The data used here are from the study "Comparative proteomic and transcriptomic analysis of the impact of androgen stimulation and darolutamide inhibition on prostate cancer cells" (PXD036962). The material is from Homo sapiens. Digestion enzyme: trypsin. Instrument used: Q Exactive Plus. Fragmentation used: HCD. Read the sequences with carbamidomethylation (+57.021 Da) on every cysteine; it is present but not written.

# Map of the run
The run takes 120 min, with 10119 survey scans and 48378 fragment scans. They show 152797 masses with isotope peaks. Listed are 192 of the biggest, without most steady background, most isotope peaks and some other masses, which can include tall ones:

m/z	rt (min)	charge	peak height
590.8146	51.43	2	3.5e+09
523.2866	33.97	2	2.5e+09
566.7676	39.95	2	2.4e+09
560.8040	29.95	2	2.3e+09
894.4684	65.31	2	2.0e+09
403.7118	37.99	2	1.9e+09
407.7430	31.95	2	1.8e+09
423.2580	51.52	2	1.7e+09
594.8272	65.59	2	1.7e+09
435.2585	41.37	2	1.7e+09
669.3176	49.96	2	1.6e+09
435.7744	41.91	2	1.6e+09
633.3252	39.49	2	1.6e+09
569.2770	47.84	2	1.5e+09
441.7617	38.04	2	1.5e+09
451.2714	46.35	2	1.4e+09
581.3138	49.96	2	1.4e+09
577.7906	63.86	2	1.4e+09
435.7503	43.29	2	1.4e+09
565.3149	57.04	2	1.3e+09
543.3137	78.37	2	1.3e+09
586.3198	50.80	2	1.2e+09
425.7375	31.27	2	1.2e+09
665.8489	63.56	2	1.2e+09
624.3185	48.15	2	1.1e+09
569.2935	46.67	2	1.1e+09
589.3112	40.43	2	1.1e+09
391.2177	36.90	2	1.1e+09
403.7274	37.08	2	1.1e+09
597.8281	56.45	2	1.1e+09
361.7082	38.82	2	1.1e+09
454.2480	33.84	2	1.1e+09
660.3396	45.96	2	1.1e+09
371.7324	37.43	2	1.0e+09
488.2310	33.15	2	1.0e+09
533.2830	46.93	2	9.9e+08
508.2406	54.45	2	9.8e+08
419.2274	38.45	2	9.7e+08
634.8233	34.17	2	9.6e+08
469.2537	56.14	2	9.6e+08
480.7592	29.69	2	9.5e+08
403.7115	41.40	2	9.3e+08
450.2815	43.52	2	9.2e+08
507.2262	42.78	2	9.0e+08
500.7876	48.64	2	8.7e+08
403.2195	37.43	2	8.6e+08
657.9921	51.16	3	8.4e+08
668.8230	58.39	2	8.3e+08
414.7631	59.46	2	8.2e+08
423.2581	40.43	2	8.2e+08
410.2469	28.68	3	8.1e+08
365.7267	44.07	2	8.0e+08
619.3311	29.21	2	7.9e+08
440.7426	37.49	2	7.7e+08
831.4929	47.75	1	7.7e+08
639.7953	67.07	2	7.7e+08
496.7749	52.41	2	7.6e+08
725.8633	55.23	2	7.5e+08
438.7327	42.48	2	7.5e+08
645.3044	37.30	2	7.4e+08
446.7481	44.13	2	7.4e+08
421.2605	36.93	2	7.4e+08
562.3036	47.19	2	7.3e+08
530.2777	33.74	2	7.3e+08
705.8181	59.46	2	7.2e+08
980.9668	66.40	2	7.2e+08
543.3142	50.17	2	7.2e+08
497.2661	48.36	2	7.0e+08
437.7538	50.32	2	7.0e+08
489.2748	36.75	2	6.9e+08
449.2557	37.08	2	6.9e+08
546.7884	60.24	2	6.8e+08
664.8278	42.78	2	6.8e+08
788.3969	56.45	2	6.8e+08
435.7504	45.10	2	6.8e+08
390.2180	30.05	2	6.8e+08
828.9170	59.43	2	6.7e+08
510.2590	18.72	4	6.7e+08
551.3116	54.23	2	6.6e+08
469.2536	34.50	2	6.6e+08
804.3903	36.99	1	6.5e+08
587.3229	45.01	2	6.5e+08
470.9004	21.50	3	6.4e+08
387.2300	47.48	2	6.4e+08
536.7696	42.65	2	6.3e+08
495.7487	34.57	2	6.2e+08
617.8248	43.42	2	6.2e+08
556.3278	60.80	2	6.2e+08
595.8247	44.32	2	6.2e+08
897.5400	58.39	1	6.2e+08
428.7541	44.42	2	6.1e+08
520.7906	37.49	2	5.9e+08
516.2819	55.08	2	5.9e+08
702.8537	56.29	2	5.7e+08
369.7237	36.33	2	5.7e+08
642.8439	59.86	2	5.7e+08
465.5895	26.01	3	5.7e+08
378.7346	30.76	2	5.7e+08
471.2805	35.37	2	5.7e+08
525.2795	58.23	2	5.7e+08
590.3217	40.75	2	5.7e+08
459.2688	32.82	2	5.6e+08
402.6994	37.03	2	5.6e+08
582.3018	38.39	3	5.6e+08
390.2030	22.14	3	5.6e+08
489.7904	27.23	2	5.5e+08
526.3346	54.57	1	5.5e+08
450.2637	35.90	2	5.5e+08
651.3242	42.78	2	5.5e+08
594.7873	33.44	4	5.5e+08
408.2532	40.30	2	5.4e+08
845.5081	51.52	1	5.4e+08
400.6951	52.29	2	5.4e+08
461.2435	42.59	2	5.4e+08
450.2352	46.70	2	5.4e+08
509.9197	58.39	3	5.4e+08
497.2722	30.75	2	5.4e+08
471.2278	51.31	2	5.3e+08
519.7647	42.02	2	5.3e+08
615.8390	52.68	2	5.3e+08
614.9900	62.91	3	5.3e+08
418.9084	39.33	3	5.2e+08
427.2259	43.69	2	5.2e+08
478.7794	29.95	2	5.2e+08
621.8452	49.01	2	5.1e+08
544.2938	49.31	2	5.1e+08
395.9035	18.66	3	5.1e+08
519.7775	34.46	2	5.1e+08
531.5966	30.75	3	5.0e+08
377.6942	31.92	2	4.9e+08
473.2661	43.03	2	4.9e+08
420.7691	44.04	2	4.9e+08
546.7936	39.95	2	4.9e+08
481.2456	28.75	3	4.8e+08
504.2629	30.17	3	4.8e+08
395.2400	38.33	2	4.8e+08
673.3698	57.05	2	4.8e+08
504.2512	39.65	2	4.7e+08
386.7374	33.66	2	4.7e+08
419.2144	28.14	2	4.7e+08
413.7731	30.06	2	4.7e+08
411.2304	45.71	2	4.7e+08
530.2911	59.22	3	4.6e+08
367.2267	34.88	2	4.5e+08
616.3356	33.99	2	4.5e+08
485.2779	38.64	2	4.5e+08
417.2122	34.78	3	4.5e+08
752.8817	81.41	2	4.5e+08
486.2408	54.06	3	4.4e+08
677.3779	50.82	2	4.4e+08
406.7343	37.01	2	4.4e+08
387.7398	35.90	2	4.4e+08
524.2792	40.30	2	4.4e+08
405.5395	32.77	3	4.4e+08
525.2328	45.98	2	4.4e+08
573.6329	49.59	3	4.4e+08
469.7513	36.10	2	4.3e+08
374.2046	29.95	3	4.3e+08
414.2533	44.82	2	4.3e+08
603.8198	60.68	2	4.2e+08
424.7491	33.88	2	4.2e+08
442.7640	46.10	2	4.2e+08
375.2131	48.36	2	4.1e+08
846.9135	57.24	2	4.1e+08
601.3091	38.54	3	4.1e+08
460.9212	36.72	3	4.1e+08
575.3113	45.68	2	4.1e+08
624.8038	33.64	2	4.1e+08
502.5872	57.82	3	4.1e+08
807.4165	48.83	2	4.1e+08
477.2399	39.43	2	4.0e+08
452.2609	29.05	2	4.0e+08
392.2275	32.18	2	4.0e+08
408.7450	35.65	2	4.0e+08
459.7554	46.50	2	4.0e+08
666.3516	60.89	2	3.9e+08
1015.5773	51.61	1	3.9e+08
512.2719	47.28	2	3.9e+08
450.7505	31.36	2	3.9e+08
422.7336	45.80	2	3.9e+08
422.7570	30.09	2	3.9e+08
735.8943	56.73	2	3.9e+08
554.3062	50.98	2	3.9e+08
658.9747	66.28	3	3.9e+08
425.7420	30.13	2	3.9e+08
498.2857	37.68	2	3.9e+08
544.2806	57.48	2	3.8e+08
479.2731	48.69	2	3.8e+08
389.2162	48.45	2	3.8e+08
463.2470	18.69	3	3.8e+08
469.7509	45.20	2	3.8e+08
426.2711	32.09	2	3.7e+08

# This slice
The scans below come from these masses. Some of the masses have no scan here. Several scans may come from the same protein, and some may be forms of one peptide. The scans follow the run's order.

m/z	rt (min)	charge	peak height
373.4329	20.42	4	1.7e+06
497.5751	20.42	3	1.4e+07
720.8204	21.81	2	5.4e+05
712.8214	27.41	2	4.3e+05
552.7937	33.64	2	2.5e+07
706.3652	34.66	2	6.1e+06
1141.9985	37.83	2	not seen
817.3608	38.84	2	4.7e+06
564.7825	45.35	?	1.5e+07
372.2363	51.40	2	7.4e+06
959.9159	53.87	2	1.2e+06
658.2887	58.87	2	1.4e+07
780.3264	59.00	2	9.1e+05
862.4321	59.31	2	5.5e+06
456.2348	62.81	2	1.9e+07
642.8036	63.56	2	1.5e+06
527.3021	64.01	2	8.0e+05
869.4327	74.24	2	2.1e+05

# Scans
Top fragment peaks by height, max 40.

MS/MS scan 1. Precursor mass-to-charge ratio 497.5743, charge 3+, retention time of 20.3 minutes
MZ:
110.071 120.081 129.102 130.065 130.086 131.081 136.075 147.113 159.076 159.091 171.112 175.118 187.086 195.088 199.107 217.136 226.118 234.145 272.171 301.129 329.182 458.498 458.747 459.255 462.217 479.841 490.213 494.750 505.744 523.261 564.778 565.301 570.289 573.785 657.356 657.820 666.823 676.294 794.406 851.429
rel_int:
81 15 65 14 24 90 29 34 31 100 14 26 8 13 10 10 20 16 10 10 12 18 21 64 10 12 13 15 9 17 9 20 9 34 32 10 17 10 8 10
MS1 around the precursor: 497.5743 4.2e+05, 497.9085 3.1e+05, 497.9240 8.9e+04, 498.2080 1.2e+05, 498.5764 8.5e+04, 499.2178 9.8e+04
Call: SAWTGHGHPTPQSK
Estimated confidence: 0.99
Matched peaks: 147.113 -> y1; 234.145 -> y2; 459.255 -> y4; 657.356 -> y6; 329.182 -> y6^2; 851.429 -> y8; 494.750 -> y9^2; 523.261 -> y10^2; 573.785 -> y11^2; 666.823 -> y12^2; 159.076 -> b2; 129.102 -> y1-H2O; 130.086 -> y1-NH3; 564.778 -> y11-H2O^2; 657.820 -> y12-H2O^2; 131.081 -> a2; 171.112 -> internal-PT-CO; 195.088 -> internal-GH; 199.107 -> internal-PT; 226.118 -> internal-PQ; 110.071 -> immonium H; 159.091 -> immonium W

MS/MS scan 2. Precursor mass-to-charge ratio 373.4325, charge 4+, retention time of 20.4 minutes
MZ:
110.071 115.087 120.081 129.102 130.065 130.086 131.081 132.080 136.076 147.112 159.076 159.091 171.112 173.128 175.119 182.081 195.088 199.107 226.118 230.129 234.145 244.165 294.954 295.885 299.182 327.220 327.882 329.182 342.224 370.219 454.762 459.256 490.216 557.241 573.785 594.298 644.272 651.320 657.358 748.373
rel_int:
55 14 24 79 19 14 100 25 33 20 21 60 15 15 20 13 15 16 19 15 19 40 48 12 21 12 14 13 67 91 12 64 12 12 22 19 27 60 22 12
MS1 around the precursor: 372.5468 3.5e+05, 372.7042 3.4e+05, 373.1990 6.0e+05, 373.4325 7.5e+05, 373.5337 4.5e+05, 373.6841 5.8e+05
The same neutral mass as scan 1, at another charge and at about the same time. Shared peaks include that scan's b2, y1, y2, y4, y6, y6^2 and y11^2.
Call: SAWTGHGHPTPQSK
Estimated confidence: 0.90
Matched peaks: 147.112 -> y1; 234.145 -> y2; 459.256 -> y4; 230.129 -> y4^2; 657.358 -> y6; 329.182 -> y6^2; 573.785 -> y11^2; 159.076 -> b2; 129.102 -> y1-H2O; 130.086 -> y1-NH3; 131.081 -> a2; 110.071 -> immonium H; 159.091 -> immonium W

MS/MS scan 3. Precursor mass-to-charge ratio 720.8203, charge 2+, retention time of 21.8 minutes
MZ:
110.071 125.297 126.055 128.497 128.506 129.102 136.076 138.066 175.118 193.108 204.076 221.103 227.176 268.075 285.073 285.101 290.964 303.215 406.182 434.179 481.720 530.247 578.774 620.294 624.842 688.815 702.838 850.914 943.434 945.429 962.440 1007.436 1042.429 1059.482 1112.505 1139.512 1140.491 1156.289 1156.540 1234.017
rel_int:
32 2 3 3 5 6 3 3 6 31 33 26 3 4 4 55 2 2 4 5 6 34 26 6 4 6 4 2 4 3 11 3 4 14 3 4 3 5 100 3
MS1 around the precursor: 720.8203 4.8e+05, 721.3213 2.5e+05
Call: HM(+15.99)PPPNMTTNER
Estimated confidence: 0.90
Matched peaks: 175.118 -> y1; 620.294 -> y5; 962.440 -> y8; 481.720 -> y8^2; 1059.482 -> y9; 530.247 -> y9^2; 1156.540 -> y10; 578.774 -> y10^2; 285.101 -> b2; 1139.512 -> y10-NH3; 221.103 -> b2-CH4SO; 110.071 -> immonium H

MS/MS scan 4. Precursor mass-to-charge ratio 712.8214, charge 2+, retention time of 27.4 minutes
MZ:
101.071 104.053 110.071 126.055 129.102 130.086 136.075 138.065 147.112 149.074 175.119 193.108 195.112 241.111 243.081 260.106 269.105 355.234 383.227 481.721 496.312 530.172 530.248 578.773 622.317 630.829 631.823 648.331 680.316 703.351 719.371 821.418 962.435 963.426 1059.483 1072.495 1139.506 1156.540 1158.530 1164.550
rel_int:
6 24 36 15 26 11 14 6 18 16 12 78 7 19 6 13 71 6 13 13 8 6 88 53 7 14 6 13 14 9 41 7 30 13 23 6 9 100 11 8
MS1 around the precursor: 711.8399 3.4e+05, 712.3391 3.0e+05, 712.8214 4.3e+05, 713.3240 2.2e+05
Compared with scan 3, this peptide measures about 16.00 Da lighter. The peaks in common include that scan's y1, y8, y8^2, y9, y9^2, y10 and y10^2. Shifted by that mass: that scan's b2 to 269.105.
Call: HMPPPNMTTNER
Estimated confidence: 0.90
Matched peaks: 175.119 -> y1; 962.435 -> y8; 481.721 -> y8^2; 1059.483 -> y9; 530.248 -> y9^2; 1156.540 -> y10; 578.773 -> y10^2; 269.105 -> b2; 1139.506 -> y10-NH3; 241.111 -> a2; 195.112 -> internal-PP; 104.053 -> immonium M; 110.071 -> immonium H

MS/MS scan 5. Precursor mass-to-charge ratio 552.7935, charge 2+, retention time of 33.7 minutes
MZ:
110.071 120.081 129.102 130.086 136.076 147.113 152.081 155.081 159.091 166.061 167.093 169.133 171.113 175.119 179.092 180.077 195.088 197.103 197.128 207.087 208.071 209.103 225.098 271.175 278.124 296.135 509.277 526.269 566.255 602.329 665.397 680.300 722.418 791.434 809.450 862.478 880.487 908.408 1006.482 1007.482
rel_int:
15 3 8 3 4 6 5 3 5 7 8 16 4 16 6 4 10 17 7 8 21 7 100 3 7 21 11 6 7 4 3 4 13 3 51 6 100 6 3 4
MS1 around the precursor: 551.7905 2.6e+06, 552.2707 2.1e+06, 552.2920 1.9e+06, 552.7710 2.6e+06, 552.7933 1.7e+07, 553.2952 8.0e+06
Call: SHASGTYLIR
Estimated confidence: 0.99
Matched peaks: 175.119 -> y1; 665.397 -> y5; 722.418 -> y6; 809.450 -> y7; 880.487 -> y8; 509.277 -> y9^2; 225.098 -> b2; 296.135 -> b3; 271.175 -> y2-NH3; 791.434 -> y7-H2O; 862.478 -> y8-H2O; 207.087 -> b2-H2O; 278.124 -> b3-H2O; 197.103 -> a2; 209.103 -> internal-HA; 110.071 -> immonium H; 136.076 -> immonium Y

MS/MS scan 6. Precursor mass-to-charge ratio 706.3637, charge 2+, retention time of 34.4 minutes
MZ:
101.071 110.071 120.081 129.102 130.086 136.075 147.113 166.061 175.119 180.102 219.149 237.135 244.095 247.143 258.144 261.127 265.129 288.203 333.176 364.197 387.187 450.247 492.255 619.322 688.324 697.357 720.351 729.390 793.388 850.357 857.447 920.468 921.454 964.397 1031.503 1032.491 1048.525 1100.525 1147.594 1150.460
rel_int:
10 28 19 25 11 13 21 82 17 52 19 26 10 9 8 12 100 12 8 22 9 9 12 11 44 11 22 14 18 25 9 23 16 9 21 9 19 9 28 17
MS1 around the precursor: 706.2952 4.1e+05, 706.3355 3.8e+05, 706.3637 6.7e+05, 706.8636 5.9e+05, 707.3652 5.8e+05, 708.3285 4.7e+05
Call: (+27.99)-HVVQSISTQQEK
Estimated confidence: 0.90
Matched peaks: 147.113 -> y1; 720.351 -> y6; 920.468 -> y8; 1048.525 -> y9; 1147.594 -> y10; 166.061 -> b1; 265.129 -> b2; 364.197 -> b3; 492.255 -> b4; 129.102 -> y1-H2O; 130.086 -> y1-NH3; 258.144 -> y2-H2O; 387.187 -> y3-NH3; 1031.503 -> y9-NH3; 237.135 -> a2; 697.357 -> precursor-H2O^2; 101.071 -> immonium Q; 110.071 -> immonium H

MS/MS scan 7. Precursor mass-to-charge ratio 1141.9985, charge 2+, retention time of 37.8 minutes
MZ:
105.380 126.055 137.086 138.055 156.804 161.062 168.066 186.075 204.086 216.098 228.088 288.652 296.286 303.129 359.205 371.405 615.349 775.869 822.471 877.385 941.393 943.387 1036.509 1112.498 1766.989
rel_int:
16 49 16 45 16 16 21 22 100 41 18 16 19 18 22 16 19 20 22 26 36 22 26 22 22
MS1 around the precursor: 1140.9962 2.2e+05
Call: SQSFNTDTTTSGISSM(+15.99)SSSPSR with an M+2 precursor
Estimated confidence: 0.55
Competing matches: none of these (confidence 0.45)
Matched peaks: 359.205 -> y3; 941.393 -> y9; 216.098 -> b2; 303.129 -> b3

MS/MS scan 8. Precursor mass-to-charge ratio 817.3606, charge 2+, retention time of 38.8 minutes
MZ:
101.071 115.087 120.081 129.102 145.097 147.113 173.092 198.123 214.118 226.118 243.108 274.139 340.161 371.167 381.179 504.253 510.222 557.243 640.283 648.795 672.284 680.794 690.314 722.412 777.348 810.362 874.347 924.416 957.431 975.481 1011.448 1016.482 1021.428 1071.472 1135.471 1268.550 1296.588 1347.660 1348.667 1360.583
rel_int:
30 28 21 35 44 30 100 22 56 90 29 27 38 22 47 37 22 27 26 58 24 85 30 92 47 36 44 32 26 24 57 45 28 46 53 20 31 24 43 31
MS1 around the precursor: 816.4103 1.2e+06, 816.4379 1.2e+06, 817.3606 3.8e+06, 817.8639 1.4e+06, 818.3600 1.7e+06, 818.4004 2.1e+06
Call: TATPQNFSNYESM(+15.99)K
Estimated confidence: 0.99
Matched peaks: 147.113 -> y1; 381.179 -> y3; 510.222 -> y4; 1021.428 -> y8; 1135.471 -> y9; 1360.583 -> y11; 680.794 -> y11^2; 173.092 -> b2; 274.139 -> b3; 129.102 -> y1-H2O; 810.362 -> y7-CH4SO; 957.431 -> y8-CH4SO; 1071.472 -> y9-CH4SO; 1296.588 -> y11-CH4SO; 648.795 -> y11-CH4SO^2; 672.284 -> y11-NH3^2; 145.097 -> a2; 340.161 -> internal-PQN; 101.071 -> immonium Q; 120.081 -> immonium F

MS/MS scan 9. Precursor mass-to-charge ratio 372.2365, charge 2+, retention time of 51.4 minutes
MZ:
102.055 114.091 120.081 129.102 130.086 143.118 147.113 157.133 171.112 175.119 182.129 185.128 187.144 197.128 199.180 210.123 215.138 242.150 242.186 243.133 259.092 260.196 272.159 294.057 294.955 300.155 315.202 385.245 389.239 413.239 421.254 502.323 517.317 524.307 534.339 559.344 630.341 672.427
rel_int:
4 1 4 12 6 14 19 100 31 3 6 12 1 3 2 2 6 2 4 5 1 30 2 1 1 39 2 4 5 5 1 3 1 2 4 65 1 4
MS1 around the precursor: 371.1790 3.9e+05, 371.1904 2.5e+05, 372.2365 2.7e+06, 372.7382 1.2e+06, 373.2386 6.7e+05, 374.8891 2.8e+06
Call: AIGLEIK
Estimated confidence: 0.99
Matched peaks: 147.113 -> y1; 260.196 -> y2; 389.239 -> y3; 502.323 -> y4; 559.344 -> y5; 672.427 -> y6; 185.128 -> b2; 242.150 -> b3; 129.102 -> y1-H2O; 130.086 -> y1-NH3; 242.186 -> y2-H2O; 157.133 -> a2; 143.118 -> internal-IG-CO; 171.112 -> internal-IG; 215.138 -> internal-LE-CO; 243.133 -> internal-LE; 300.155 -> internal-GLE; 413.239 -> internal-IGLE; 102.055 -> immonium E

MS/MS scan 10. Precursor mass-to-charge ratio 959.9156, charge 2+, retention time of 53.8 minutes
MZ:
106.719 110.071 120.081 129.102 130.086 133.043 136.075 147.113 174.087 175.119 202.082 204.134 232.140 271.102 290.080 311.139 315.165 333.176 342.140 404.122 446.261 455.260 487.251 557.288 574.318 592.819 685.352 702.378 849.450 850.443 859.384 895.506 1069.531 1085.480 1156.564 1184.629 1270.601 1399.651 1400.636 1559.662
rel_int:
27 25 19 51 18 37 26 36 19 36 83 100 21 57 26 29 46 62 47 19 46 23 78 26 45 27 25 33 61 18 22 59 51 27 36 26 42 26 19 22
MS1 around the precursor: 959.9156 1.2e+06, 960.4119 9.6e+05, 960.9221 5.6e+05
Call: NSSACENSGYFQQLEGK
Estimated confidence: 0.99
Matched peaks: 147.113 -> y1; 204.134 -> y2; 333.176 -> y3; 446.261 -> y4; 574.318 -> y5; 702.378 -> y6; 849.450 -> y7; 1069.531 -> y9; 1156.564 -> y10; 1270.601 -> y11; 1399.651 -> y12; 859.384 -> y15^2; 202.082 -> b2; 129.102 -> y1-H2O; 130.086 -> y1-NH3; 315.165 -> y3-H2O; 557.288 -> y5-NH3; 685.352 -> y6-NH3; 271.102 -> b3-H2O; 342.140 -> b4-H2O; 174.087 -> a2; 290.080 -> internal-CE; 311.139 -> internal-YF; 404.122 -> internal-CEN; 120.081 -> immonium F; 133.043 -> immonium C(cam); 136.075 -> immonium Y

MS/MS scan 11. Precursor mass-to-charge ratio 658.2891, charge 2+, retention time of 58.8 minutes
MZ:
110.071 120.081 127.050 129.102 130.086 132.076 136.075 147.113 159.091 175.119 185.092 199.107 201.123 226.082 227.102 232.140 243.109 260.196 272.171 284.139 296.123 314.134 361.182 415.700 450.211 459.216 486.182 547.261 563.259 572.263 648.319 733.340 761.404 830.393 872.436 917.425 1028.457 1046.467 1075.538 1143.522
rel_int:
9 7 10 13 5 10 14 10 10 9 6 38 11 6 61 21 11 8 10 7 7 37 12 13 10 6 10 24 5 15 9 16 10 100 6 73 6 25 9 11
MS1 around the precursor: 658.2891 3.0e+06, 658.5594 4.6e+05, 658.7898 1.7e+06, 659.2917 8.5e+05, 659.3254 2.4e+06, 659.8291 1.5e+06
Call: GDPESPWWEGR
Estimated confidence: 0.99
Matched peaks: 175.119 -> y1; 232.140 -> y2; 361.182 -> y3; 547.261 -> y4; 733.340 -> y5; 830.393 -> y6; 415.700 -> y6^2; 917.425 -> y7; 459.216 -> y7^2; 1046.467 -> y8; 1143.522 -> y9; 572.263 -> y9^2; 486.182 -> b5; 450.211 -> y7-H2O^2; 1028.457 -> y8-H2O; 563.259 -> y9-H2O^2; 185.092 -> internal-SP; 199.107 -> internal-PE-CO; 227.102 -> internal-PE; 284.139 -> internal-PW; 296.123 -> internal-PES-H2O; 314.134 -> internal-PES; 159.091 -> immonium W

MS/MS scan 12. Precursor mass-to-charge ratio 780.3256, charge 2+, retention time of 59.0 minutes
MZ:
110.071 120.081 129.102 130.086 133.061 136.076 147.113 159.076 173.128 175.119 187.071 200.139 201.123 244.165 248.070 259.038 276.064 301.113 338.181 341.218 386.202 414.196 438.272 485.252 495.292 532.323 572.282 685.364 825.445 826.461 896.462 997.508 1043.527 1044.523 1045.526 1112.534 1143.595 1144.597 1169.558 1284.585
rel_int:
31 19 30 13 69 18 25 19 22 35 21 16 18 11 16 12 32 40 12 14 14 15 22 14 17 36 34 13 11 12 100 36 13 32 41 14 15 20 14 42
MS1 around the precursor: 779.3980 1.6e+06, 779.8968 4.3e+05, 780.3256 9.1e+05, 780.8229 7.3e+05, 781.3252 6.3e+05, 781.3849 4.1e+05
Call: DCN(+0.98)GDTPNLSFYR
Estimated confidence: 0.99
Matched peaks: 175.119 -> y1; 338.181 -> y2; 485.252 -> y3; 572.282 -> y4; 685.364 -> y5; 896.462 -> y7; 997.508 -> y8; 1112.534 -> y9; 1169.558 -> y10; 1284.585 -> y11; 276.064 -> b2; 248.070 -> a2; 173.128 -> internal-LS-CO; 201.123 -> internal-LS; 120.081 -> immonium F; 136.076 -> immonium Y

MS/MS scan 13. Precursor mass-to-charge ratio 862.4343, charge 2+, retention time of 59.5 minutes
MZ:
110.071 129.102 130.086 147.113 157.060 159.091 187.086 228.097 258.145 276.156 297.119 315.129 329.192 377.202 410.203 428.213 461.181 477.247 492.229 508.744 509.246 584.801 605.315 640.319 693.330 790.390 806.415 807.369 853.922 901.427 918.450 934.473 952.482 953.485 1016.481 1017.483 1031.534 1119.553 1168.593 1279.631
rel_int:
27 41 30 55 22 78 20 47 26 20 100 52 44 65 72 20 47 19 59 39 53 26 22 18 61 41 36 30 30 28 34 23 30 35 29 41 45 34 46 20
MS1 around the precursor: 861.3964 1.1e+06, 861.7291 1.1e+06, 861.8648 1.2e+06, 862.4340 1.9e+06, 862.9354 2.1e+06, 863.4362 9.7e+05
Call: (+27.99)-QASIQHIQNAIDTEK
Estimated confidence: 0.90
Matched peaks: 147.113 -> y1; 276.156 -> y2; 377.202 -> y3; 492.229 -> y4; 605.315 -> y5; 790.390 -> y7; 918.450 -> y8; 1031.534 -> y9; 1168.593 -> y10; 584.801 -> y10^2; 157.060 -> b1; 228.097 -> b2; 315.129 -> b3; 428.213 -> b4; 693.330 -> b6; 806.415 -> b7; 934.473 -> b8; 1119.553 -> b10; 129.102 -> y1-H2O; 130.086 -> y1-NH3; 258.145 -> y2-H2O; 901.427 -> y8-NH3; 1279.631 -> y11-NH3; 640.319 -> y11-NH3^2; 297.119 -> b3-H2O; 410.203 -> b4-H2O; 853.922 -> precursor-NH3^2; 110.071 -> immonium H

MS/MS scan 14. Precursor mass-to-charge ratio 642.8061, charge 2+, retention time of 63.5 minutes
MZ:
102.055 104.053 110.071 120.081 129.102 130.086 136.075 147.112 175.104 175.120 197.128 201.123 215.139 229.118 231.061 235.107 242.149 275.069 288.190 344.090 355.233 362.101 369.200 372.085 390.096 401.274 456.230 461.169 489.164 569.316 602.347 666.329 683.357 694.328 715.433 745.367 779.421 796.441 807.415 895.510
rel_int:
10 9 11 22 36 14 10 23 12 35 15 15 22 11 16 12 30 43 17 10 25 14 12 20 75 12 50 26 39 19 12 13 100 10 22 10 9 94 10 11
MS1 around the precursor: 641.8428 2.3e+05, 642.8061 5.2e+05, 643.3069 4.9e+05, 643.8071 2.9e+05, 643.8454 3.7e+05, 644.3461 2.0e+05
Call: (+27.99)-MDDVINISGHR
Estimated confidence: 0.90
Matched peaks: 175.120 -> y1; 369.200 -> y3; 456.230 -> y4; 569.316 -> y5; 683.357 -> y6; 796.441 -> y7; 895.510 -> y8; 275.069 -> b2; 390.096 -> b3; 489.164 -> b4; 666.329 -> y6-NH3; 779.421 -> y7-NH3; 372.085 -> b3-H2O; 362.101 -> a3; 461.169 -> a4; 201.123 -> internal-IS; 231.061 -> internal-DD; 104.053 -> immonium M; 110.071 -> immonium H

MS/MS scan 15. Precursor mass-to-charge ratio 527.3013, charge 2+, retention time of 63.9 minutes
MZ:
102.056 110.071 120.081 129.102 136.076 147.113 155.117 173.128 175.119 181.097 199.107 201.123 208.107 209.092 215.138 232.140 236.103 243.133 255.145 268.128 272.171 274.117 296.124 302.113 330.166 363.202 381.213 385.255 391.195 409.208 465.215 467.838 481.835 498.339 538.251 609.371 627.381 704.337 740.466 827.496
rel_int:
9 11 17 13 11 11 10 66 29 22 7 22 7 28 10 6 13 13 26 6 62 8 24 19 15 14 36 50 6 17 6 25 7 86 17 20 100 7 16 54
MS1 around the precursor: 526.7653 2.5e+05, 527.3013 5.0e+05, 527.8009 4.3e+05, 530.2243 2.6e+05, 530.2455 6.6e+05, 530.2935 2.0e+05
Call: EPSLEILPR
Estimated confidence: 0.99
Matched peaks: 175.119 -> y1; 272.171 -> y2; 385.255 -> y3; 498.339 -> y4; 627.381 -> y5; 740.466 -> y6; 827.496 -> y7; 255.145 -> y2-NH3; 609.371 -> y5-H2O; 209.092 -> b2-H2O; 296.124 -> b3-H2O; 409.208 -> b4-H2O; 538.251 -> b5-H2O; 102.056 -> a1; 199.107 -> a2; 173.128 -> internal-SL-CO; 201.123 -> internal-SL; 215.138 -> internal-LE-CO; 243.133 -> internal-LE; 330.166 -> internal-SLE

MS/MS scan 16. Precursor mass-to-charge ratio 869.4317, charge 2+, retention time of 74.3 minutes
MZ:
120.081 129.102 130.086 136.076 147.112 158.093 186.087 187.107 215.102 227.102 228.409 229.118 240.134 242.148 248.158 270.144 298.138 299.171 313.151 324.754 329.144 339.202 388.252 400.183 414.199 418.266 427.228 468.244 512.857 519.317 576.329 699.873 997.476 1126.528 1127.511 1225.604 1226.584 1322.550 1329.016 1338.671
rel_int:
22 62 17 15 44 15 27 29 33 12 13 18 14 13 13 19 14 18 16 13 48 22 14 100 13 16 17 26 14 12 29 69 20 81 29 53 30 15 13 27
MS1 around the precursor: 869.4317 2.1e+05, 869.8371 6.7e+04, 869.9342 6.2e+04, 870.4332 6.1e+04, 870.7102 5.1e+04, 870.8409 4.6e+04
Call: DVNALVEEYEGTSALK
Estimated confidence: 0.99
Matched peaks: 147.112 -> y1; 418.266 -> y4; 519.317 -> y5; 576.329 -> y6; 997.476 -> y9; 1126.528 -> y10; 1225.604 -> y11; 1338.671 -> y12; 215.102 -> b2; 329.144 -> b3; 400.183 -> b4; 129.102 -> y1-H2O; 130.086 -> y1-NH3; 187.107 -> a2; 158.093 -> internal-NA-CO; 186.087 -> internal-NA; 229.118 -> internal-VE; 299.171 -> internal-NAL; 136.076 -> immonium Y

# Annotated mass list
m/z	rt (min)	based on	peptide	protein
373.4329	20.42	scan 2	SAWTGHGHPTPQSK	ERG
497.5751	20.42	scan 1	SAWTGHGHPTPQSK	ERG
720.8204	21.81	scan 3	HM(+15.99)PPPNMTTNER	ERG
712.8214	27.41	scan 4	HMPPPNMTTNER	ERG
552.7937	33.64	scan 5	SHASGTYLIR	VAV2
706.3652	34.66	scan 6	(+27.99)-HVVQSISTQQEK	ATP5PB
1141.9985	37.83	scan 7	SQSFNTDTTTSGISSM(+15.99)SSSPSR with an M+2 precursor (uncertain)	RICTOR, if the peptide is right
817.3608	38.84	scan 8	TATPQNFSNYESM(+15.99)K	ACSM3
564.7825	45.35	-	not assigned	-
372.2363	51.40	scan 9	AIGLEIK	DNMT1
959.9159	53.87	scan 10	NSSACENSGYFQQLEGK	NT5C3B
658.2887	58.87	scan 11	GDPESPWWEGR	VAV2
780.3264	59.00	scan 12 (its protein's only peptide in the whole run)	DCN(+0.98)GDTPNLSFYR	OGFR (rests on one peptide)
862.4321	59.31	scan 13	(+27.99)-QASIQHIQNAIDTEK	ATP5PB
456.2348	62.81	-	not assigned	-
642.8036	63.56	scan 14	(+27.99)-MDDVINISGHR	ACSS1
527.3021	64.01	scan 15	EPSLEILPR	HDAC5
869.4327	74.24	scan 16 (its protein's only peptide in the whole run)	DVNALVEEYEGTSALK	BTBD7 (rests on one peptide)

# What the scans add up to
- Scans 1, 2, 3 and 4: 2 peptides of Transcriptional regulator ERG (ERG, P11308). These scans cover residues 112-123 and 258-271 of its 479 residues.
- Scans 5 and 11: 2 peptides of Guanine nucleotide exchange factor VAV2 (VAV2, P52735). These scans cover residues 622-632 and 689-698 of its 878 residues.
- Scans 6 and 13: 2 peptides of ATP synthase peripheral stalk subunit b, mitochondrial (ATP5PB, P24539). These scans cover residues 140-154 and 222-233 of its 256 residues.